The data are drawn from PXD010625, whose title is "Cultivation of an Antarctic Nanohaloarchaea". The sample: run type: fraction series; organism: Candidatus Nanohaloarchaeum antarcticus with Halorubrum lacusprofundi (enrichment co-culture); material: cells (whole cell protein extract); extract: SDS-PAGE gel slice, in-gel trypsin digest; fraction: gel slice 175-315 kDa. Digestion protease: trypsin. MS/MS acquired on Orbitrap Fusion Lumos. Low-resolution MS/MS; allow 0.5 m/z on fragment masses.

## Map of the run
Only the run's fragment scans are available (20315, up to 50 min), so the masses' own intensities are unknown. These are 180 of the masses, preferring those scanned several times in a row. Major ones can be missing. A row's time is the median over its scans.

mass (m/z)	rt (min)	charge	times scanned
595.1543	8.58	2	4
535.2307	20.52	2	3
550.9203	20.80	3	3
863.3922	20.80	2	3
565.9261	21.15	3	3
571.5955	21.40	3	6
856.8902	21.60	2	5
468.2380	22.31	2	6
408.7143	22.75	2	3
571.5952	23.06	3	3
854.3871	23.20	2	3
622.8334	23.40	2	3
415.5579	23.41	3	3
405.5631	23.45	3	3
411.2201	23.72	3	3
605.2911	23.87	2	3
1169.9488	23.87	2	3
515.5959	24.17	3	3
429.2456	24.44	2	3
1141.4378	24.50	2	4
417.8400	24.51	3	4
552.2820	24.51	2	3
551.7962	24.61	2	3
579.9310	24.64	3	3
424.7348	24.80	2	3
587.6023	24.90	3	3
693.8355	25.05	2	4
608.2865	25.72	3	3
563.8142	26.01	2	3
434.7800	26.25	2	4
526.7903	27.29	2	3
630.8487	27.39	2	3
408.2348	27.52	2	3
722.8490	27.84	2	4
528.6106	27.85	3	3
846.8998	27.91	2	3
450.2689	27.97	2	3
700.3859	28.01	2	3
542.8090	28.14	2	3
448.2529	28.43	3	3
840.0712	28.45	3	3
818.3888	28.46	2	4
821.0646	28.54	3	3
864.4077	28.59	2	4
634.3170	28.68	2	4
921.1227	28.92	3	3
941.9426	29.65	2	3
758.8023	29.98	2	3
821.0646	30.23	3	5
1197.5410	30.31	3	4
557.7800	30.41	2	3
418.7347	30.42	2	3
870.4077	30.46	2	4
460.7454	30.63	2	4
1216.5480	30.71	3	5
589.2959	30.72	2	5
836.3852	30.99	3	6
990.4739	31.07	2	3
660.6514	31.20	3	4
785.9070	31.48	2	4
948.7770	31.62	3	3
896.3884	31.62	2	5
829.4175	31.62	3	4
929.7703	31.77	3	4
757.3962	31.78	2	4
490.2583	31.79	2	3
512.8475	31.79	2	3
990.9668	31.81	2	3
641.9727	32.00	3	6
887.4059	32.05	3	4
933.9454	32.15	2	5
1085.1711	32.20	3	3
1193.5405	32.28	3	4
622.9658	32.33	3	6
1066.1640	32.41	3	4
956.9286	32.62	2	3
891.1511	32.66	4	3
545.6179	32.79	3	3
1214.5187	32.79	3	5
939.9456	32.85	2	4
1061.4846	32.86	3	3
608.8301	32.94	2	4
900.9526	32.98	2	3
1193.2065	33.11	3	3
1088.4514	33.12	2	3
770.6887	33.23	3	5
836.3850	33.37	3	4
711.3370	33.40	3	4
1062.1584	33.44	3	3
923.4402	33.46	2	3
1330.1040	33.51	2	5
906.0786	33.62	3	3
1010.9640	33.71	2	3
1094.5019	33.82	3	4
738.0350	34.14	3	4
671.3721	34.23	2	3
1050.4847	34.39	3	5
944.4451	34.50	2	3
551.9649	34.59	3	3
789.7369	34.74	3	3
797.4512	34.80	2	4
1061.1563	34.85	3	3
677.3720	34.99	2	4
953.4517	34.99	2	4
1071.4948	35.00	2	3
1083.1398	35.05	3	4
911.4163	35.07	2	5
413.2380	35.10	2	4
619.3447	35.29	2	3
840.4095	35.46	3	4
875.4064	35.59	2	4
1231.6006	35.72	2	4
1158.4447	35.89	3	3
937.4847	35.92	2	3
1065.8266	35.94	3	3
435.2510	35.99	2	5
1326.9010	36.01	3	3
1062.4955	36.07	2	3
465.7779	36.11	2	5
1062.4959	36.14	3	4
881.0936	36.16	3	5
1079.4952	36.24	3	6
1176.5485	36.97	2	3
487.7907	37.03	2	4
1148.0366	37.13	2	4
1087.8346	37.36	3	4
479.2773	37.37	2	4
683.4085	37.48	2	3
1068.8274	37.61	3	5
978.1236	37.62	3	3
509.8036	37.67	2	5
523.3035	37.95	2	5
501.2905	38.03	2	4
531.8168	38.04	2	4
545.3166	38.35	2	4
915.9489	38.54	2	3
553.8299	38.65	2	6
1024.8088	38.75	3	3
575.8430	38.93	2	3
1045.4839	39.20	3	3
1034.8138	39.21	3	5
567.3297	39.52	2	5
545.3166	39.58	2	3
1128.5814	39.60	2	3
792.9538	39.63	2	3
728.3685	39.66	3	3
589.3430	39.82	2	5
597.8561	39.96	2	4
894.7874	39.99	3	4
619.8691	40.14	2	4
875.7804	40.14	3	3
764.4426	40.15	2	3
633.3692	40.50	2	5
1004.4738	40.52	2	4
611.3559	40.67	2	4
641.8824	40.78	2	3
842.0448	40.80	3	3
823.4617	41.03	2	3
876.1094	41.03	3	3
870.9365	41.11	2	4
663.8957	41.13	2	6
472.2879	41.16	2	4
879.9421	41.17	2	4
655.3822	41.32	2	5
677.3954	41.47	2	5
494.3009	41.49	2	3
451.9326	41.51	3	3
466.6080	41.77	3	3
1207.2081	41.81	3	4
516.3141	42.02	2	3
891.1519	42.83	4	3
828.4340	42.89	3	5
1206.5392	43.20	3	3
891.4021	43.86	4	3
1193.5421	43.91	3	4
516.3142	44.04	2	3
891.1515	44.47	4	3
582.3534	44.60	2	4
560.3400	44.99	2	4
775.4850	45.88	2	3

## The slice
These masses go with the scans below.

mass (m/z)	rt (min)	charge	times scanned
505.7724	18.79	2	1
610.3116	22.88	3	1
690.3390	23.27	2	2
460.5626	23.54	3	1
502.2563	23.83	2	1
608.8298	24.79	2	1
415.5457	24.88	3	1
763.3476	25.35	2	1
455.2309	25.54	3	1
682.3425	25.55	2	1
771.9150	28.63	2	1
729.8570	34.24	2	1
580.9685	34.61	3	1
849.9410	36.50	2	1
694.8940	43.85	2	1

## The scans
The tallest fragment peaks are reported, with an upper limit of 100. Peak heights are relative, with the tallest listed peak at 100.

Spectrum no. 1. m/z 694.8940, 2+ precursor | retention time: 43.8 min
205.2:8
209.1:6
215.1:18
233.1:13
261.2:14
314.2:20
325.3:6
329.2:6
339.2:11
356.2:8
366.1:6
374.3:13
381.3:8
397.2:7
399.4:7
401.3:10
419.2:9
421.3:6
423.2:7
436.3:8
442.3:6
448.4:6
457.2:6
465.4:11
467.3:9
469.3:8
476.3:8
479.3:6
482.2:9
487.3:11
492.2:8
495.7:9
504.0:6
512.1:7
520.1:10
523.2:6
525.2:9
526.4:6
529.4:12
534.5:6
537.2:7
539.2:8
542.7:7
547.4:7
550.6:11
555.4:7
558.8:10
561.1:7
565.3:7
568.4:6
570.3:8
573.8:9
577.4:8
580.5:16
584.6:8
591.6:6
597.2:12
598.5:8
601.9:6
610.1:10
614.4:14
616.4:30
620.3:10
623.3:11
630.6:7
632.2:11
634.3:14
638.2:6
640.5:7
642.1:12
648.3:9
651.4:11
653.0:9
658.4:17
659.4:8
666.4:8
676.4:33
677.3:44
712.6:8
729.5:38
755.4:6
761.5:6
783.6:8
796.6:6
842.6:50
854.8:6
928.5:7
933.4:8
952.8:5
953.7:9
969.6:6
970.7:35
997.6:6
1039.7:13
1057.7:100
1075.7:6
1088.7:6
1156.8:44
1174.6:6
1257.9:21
Matched peaks:
205.2,a2
215.1,b2-H2O
233.1,b2
261.2,y3
314.2,b3-H2O
356.2,y4-H2O
374.3,y4
401.3,b4-H2O
419.2,b4
469.3,y5-H2O
487.3,y5
529.4,b5-H2O or y10^2
547.4,b5
616.4,y6
729.5,y7
755.4,b7-H2O
842.6,y8
970.7,y9
997.6,b9-H2O
1057.7,y10
1156.8,y11
1257.9,y12
Candidates:
* MTVSQIIELIGGK | 99%

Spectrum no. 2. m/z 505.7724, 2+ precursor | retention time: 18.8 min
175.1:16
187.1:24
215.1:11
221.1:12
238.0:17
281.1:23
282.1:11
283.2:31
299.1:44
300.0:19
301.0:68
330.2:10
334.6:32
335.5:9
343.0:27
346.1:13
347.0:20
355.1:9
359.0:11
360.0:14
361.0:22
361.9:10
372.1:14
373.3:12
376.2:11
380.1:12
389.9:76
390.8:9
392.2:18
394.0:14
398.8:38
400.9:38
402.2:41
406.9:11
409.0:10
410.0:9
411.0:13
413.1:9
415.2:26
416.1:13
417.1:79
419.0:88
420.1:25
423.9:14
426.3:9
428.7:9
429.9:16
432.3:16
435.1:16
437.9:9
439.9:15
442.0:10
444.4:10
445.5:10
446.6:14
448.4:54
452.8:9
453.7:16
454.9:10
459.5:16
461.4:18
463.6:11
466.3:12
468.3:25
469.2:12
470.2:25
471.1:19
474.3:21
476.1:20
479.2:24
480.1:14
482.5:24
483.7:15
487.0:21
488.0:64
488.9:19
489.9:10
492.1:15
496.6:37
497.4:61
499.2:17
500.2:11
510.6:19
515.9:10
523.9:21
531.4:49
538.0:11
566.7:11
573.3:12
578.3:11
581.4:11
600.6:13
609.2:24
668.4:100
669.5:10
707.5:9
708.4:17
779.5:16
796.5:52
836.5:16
Matched peaks:
175.1,y1
187.1,a2
215.1,b2
334.6,y5^2
398.8,y6^2
402.2,y3
419.0,b7^2
448.4,y7^2
496.6,p-H2O^2
531.4,y4
609.2,b5
668.4,y5
669.5,y5 isotope
708.4,b6
796.5,y6
836.5,b7
Candidates:
* DVQHEVKR | 99%

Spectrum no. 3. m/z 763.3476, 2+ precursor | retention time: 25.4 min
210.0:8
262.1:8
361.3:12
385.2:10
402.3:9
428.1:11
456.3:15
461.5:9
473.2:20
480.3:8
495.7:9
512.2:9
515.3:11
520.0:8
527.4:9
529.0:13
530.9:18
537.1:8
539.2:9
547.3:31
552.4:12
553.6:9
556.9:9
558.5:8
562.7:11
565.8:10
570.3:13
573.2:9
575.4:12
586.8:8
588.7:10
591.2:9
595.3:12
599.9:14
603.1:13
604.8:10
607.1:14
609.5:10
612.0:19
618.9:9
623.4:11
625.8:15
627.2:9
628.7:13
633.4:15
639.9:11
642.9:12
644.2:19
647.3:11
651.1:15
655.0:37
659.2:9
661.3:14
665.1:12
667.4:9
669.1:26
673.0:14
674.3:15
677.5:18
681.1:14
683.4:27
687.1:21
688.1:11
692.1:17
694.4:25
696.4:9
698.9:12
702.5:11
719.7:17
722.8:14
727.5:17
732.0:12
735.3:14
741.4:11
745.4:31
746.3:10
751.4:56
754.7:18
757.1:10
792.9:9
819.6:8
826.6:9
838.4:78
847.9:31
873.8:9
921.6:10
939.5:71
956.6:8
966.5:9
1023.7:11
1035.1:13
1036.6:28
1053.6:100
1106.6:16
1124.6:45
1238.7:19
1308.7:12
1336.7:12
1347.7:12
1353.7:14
Matched peaks:
262.1,y2
361.3,y3
385.2,b4-NH3
402.3,b4
456.3,b5-NH3
473.2,b5
527.4,y10^2
547.3,y5
570.3,b6-NH3
677.5,y13^2
694.4,y6
751.4,y7
838.4,y8
939.5,y9
1053.6,y10
1106.6,y11-H2O
1124.6,y11
1238.7,y12
1336.7,y13-NH3
1353.7,y13
Candidates:
* ATDNANTSGFGEVSR | 99%

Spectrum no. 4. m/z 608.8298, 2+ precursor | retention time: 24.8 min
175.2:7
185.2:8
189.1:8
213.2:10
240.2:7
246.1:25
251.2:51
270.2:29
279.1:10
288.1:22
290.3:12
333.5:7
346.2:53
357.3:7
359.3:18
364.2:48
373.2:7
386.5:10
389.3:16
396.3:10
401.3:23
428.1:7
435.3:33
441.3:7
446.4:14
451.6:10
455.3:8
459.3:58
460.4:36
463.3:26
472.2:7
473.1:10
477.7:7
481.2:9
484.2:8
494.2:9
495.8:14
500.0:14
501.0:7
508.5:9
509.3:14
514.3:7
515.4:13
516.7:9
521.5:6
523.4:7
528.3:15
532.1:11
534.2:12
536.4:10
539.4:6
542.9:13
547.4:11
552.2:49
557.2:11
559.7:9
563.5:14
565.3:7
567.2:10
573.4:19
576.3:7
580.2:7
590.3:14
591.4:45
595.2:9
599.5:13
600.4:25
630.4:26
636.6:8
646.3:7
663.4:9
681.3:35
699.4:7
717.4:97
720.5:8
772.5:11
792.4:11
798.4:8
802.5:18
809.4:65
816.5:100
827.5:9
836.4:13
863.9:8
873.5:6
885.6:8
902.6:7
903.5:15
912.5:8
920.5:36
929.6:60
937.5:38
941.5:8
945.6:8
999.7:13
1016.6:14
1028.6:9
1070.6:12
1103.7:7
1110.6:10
Matched peaks:
189.1,b2
270.2,b3-H2O
359.3,y8^2
373.2,a4
401.3,b4
441.3,y5-H2O
459.3,y5
565.3,y12^2
573.4,y6
630.4,y7
699.4,y8-H2O
717.4,y8
816.5,y9
929.6,y10
1028.6,y11
1070.6,b12
Candidates:
* STVLVSGNPGTGK | 99%

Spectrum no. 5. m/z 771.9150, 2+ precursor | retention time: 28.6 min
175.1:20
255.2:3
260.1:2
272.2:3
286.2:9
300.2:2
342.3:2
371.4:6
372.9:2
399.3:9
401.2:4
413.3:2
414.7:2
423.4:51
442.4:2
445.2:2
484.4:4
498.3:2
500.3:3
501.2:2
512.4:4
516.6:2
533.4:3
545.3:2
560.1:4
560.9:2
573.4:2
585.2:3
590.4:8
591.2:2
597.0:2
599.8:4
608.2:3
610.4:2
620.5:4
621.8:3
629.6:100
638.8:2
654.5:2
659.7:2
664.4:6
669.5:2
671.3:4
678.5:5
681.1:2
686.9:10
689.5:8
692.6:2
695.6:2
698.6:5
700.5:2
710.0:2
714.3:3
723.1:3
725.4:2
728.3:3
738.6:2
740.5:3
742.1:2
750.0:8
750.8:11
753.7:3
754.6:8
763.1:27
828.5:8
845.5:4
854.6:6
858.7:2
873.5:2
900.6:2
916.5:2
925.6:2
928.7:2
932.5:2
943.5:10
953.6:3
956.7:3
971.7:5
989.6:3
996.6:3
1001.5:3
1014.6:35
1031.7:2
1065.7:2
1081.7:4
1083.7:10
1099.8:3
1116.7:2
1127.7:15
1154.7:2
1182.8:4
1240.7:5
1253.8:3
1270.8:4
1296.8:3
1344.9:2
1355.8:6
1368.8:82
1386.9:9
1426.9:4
Matched peaks:
175.1,y1
272.2,y2-H2O
286.2,b3
371.4,a4
399.3,b4
423.4,y8^2
484.4,a5
512.4,b5
533.4,y5
590.4,y6
591.2,y6 isotope
629.6,y12^2
671.3,y7-H2O
686.9,y13^2
689.5,y7
698.6,b7
763.1,p-H2O^2
828.5,y8-NH3
845.5,y8
854.6,b8
925.6,a9
943.5,y9-NH3
953.6,b9
1014.6,y10-NH3
1031.7,y10
1081.7,b11
1127.7,y11-NH3
1182.8,b12
1253.8,b13
1355.8,y13-NH3
1368.8,b14
1426.9,y14-NH3
Candidates:
* VADLIADRVGATADR | 99%

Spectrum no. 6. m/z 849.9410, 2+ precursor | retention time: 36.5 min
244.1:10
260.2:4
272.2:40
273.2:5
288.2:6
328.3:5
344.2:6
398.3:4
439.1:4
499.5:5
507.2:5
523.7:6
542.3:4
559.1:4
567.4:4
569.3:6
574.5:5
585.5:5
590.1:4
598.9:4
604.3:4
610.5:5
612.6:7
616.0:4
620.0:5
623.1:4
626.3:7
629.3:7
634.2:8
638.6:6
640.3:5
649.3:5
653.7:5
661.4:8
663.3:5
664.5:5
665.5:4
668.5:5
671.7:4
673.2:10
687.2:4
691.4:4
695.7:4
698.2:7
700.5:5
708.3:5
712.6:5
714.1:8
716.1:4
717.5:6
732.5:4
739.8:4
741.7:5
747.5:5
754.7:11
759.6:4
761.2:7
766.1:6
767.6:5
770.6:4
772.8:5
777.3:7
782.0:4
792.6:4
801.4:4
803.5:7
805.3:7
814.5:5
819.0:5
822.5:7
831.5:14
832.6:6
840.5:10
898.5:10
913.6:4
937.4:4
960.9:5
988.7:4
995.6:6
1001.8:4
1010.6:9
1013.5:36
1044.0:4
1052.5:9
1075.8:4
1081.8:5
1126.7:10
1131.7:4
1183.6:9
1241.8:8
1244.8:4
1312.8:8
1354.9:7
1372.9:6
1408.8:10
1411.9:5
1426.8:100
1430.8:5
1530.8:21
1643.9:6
Matched peaks: no ion series assigned
Candidates: not identified

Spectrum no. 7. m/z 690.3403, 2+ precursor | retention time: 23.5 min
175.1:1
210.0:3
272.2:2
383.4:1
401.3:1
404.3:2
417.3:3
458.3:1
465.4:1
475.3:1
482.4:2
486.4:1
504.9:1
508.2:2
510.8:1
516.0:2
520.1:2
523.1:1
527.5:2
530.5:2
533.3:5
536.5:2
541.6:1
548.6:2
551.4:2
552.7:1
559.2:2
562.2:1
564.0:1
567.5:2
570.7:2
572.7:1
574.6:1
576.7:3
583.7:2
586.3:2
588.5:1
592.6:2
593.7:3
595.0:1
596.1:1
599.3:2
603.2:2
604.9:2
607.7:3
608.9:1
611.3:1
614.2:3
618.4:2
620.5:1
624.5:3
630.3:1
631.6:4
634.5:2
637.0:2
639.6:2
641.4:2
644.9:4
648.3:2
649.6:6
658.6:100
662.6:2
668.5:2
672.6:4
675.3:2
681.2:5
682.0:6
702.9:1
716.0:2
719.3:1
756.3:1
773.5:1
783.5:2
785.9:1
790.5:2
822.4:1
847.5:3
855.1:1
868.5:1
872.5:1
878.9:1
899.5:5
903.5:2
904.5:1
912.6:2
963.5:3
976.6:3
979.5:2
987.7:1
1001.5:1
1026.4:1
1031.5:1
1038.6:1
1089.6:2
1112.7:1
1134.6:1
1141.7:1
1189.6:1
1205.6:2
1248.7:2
Matched peaks:
417.3,b3
533.3,y5
847.5,b7
963.5,y9
976.6,b8
Candidates:
* FIRPM[+15.9949]ADETGAR | 90%

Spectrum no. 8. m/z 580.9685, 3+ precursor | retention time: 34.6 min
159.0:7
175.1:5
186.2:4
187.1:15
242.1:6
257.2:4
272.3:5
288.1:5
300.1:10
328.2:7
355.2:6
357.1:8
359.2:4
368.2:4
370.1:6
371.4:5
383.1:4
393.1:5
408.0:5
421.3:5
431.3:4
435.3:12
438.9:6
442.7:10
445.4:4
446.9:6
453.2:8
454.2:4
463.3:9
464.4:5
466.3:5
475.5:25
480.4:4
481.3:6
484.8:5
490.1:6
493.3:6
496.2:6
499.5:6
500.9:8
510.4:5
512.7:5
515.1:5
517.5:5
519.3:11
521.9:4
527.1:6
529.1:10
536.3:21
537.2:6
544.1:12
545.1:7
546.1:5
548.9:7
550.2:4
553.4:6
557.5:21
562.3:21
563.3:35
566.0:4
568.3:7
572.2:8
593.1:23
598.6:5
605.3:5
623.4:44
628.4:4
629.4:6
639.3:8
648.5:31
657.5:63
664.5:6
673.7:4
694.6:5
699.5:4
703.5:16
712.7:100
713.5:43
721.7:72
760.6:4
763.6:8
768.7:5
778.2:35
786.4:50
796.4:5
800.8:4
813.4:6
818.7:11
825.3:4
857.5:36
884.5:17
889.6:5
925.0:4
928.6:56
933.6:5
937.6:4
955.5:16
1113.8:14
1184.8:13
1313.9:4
Matched peaks:
175.1,y1
187.1,b2
272.3,a3
300.1,b3
435.3,y3
442.7,b9^2
519.3,y14^3 or y4-NH3
529.1,y9^2
536.3,y4
537.2,y4 isotope
557.5,y10^2
593.1,y11^2
623.4,y5
628.4,b6
648.5,y12-H2O^2
657.5,y12^2
721.7,y13^2
778.2,y14^2
786.4,y6
857.5,y7
884.5,b9
928.6,y8
955.5,b10
1113.8,y10
1184.8,y11
1313.9,y12
Candidates:
* DAIQEAGKAAYSTFIR | 99%

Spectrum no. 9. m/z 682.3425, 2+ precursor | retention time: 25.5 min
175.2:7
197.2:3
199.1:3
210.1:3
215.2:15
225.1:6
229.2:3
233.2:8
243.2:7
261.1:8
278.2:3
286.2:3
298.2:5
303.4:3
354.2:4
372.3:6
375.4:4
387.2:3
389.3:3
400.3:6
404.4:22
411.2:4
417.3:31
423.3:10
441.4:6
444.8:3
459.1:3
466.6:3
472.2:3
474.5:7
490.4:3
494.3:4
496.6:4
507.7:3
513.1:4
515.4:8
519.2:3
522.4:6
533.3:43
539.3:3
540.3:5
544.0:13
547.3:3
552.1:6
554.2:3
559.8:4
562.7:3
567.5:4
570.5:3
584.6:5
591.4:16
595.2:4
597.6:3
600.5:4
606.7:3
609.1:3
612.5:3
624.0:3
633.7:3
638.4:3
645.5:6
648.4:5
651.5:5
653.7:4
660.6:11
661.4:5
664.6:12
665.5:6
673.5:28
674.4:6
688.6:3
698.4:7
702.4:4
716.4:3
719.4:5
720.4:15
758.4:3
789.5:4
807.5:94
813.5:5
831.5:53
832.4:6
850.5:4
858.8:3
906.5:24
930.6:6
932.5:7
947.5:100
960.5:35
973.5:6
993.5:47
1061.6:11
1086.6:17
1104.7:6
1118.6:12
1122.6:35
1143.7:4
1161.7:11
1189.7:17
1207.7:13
Relative to scan 7, this peptide measures about 16.00 Da lighter. Shared peaks include scan 7's b3 and y5. Shifted by that mass: scan 7's b7 to 831.5, b8 to 960.5, y9 to 947.5.
Matched peaks:
175.2,y1
229.2,y2-NH3
233.2,a2
243.2,b2-H2O
261.1,b2
286.2,y3-NH3
387.2,y4-NH3
389.3,a3
400.3,b3-NH3
404.4,y4
417.3,b3
515.4,y5-H2O
533.3,y5
645.5,b5
648.4,y6
673.5,p-H2O^2
698.4,b6-H2O
702.4,y7-NH3
716.4,b6
719.4,y7
813.5,b7-H2O
831.5,b7
850.5,y8
932.5,a8
947.5,y9
960.5,b8
1061.6,b9
1086.6,y10-NH3
1118.6,b10
1161.7,a11
1189.7,b11
Candidates:
* FIRPMADETGAR | 99%

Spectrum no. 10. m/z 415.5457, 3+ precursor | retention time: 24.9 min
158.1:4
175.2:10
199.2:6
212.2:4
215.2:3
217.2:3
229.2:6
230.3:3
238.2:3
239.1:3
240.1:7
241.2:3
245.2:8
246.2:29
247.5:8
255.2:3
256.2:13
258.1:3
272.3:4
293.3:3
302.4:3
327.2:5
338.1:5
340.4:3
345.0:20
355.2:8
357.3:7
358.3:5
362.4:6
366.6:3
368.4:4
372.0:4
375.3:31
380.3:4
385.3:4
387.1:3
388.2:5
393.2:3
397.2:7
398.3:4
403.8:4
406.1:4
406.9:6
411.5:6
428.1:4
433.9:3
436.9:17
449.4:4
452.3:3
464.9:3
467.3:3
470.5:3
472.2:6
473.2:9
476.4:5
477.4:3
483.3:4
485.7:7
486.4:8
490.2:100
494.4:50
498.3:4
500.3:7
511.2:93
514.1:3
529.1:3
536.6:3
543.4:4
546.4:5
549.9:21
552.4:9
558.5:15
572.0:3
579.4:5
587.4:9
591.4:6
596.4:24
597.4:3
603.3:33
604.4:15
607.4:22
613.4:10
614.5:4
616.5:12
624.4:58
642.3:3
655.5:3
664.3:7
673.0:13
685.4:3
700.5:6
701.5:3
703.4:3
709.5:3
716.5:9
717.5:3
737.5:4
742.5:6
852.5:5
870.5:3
Matched peaks:
175.2,y1
246.2,y2
258.1,b2
357.3,y3-H2O
375.3,y3
436.9,y7^2
473.2,y4-NH3
490.2,y4
494.4,y8^2
511.2,b4-H2O
558.5,y9^2
603.3,y5
604.4,y5 isotope
624.4,b5-H2O
716.5,y6
717.5,y6 isotope
870.5,b7
Candidates:
* EQDRLLDEAR | 99%

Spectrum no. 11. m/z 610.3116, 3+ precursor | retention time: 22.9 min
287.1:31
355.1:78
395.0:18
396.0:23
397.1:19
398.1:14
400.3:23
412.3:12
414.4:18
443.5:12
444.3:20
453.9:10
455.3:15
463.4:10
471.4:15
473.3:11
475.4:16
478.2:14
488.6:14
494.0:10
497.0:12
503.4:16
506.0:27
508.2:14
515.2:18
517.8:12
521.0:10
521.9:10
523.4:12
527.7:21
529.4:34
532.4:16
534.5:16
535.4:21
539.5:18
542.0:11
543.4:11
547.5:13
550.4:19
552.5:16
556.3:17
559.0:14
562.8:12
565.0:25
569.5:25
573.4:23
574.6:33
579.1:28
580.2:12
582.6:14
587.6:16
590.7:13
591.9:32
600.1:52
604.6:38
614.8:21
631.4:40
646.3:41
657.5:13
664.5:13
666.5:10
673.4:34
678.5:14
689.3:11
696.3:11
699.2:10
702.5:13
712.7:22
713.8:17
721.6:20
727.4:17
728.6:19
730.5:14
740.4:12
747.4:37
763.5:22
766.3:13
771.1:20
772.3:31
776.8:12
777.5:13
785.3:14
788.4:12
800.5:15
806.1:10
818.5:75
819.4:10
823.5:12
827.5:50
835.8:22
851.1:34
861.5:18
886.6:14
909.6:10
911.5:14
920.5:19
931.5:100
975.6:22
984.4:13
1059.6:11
Matched peaks:
455.3,y9^2
503.4,y5
506.0,y10^2
529.4,b9^2
579.1,b10^2
604.6,p-H2O^3
657.5,y13^2
673.4,y7
721.6,y14^2
771.1,y15^2
772.3,y8
777.5,b15^2
851.1,y16^2
909.6,y9
920.5,b8
Candidates:
* KC[+57.0215]VQSTDTHVAVAGVEK | 99%

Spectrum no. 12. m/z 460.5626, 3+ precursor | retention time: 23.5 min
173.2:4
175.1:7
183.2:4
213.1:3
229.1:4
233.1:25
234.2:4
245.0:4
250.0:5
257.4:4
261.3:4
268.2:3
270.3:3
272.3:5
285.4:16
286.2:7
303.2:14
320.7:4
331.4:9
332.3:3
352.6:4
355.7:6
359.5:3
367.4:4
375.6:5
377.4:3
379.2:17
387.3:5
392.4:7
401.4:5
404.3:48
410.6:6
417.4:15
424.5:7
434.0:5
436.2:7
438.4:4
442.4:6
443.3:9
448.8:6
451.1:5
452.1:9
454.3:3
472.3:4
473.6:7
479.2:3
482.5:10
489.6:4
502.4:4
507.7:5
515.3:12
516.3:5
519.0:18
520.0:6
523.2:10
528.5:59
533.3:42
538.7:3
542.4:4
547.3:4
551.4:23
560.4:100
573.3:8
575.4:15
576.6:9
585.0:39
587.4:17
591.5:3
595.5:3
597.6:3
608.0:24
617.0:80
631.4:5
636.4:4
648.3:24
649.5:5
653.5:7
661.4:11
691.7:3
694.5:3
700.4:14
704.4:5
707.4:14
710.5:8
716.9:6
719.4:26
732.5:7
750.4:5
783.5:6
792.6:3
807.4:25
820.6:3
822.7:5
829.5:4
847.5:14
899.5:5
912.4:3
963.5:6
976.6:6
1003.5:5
Same neutral mass as scan 7, at another charge and at about the same time. Recurring here: that scan's b3, b7, b8, y5 and y9.
Matched peaks:
175.1,y1
233.1,a2
261.3,b2
303.2,y3
331.4,b5^2
404.3,y4
417.4,b3
482.5,y9^2
515.3,y5-H2O
533.3,y5
551.4,y10-H2O^2
560.4,y10^2
608.0,y11-H2O^2
617.0,y11^2
648.3,y6
661.4,b5
719.4,y7
732.5,b6
847.5,b7
963.5,y9
976.6,b8
Candidates:
* FIRPM[+15.9949]ADETGAR | 99%

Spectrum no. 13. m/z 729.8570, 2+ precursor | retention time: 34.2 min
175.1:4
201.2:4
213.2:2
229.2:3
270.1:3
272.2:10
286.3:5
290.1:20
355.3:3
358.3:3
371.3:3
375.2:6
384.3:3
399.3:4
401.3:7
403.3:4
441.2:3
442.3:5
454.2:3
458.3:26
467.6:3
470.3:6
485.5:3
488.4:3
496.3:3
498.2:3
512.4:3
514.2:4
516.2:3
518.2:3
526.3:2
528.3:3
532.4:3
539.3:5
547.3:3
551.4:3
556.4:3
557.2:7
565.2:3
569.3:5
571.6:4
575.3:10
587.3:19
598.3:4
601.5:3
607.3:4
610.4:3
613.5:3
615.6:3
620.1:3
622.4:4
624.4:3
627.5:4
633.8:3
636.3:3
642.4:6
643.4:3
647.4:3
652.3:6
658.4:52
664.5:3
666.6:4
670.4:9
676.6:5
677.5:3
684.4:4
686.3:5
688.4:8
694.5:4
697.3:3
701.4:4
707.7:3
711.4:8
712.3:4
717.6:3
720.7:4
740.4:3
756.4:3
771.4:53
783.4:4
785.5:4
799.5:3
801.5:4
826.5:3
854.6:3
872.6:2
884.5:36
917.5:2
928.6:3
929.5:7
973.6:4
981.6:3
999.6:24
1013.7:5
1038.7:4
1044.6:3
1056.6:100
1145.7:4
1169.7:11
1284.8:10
Matched peaks:
272.2,b3-H2O
290.1,b3
384.3,y3-NH3
401.3,y3
403.3,b4
441.2,y4-NH3
442.3,b5-H2O
458.3,y4
547.3,a6
557.2,b6-H2O
569.3,y5-H2O
575.3,b6
587.3,y5
658.4,y6
670.4,b7-H2O
688.4,b7
771.4,y7
783.4,b8-H2O
801.5,b8
854.6,b9-H2O
872.6,b9
884.5,y8
981.6,y9-H2O
999.6,y9
1056.6,y10
1169.7,y11
1284.8,y12
Candidates:
* SSDLGDLLAEGPER | 99%

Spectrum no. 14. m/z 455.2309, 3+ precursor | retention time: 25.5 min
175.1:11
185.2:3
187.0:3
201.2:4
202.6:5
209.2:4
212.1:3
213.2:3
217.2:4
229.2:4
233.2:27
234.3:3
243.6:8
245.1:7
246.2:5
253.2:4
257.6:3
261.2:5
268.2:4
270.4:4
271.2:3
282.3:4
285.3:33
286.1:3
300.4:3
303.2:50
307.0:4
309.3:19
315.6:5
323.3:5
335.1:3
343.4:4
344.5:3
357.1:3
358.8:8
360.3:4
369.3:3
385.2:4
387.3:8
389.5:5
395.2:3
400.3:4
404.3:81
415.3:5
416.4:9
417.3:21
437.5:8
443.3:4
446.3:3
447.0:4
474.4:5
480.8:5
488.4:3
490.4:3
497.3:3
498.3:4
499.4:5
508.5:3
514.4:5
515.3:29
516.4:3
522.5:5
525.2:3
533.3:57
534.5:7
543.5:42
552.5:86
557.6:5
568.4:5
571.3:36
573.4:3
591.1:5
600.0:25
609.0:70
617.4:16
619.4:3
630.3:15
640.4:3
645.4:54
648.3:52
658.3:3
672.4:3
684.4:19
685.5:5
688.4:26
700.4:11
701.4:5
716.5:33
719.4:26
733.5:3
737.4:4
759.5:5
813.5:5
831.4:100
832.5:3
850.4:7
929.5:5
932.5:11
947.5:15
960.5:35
The same neutral mass as scan 9, at another charge and at about the same time. Recurring here: that scan's b8, y1, y4, y5, y6, y7, y8 and y9.
Matched peaks:
175.1,y1
233.2,a2
261.2,b2
285.3,y3-H2O
303.2,y3
404.3,y4
416.4,b7^2
417.3,b3
497.3,b4-NH3
514.4,b4
515.3,y5-H2O
533.3,y5
534.5,y5 isotope
552.5,y10^2
600.0,y11-H2O^2
609.0,y11^2
617.4,a5
630.3,y6-H2O
645.4,b5
648.3,y6
688.4,a6
716.5,b6
719.4,y7
831.4,b7
832.5,b7 isotope
850.4,y8
932.5,a8
947.5,y9
960.5,b8
Candidates:
* FIRPMADETGAR | 99%

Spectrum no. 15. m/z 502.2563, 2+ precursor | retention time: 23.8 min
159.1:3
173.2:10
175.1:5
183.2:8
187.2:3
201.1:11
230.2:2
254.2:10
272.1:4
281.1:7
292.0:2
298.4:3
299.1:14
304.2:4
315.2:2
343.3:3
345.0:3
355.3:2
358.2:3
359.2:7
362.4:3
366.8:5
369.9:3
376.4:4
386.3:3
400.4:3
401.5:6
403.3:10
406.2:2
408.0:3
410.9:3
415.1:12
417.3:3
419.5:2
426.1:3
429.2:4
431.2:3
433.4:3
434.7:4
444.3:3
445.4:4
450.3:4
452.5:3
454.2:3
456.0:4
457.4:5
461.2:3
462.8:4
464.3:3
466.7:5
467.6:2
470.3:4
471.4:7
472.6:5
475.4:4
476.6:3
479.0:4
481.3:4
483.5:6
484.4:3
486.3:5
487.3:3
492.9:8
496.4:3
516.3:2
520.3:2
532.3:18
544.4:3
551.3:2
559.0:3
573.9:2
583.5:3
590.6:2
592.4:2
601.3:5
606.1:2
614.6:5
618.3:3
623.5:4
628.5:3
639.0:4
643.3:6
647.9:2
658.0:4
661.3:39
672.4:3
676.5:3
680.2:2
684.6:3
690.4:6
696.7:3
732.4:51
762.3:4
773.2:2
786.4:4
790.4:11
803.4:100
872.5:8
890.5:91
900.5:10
Matched peaks:
173.2,a2
175.1,y1
183.2,b2-H2O
201.1,b2
254.2,b3-H2O
272.1,b3
304.2,y2
343.3,b4
403.3,y3
532.3,y4
601.3,b6
643.3,y5-H2O
661.3,y5
732.4,y6
803.4,y7
872.5,y8-H2O
890.5,y8
Candidates:
* LSAAEEVER | 99%

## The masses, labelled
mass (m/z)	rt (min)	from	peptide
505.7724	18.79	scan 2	DVQHEVKR
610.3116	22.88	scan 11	KC[+57.0215]VQSTDTHVAVAGVEK
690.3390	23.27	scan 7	FIRPM[+15.9949]ADETGAR
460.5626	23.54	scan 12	FIRPM[+15.9949]ADETGAR
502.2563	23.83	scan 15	LSAAEEVER
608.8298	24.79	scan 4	STVLVSGNPGTGK
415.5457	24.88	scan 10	EQDRLLDEAR
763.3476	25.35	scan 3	ATDNANTSGFGEVSR
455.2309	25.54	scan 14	FIRPMADETGAR
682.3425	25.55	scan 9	FIRPMADETGAR
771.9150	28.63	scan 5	VADLIADRVGATADR
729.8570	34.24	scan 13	SSDLGDLLAEGPER
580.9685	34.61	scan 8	DAIQEAGKAAYSTFIR
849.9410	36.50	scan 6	unassigned
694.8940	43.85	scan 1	MTVSQIIELIGGK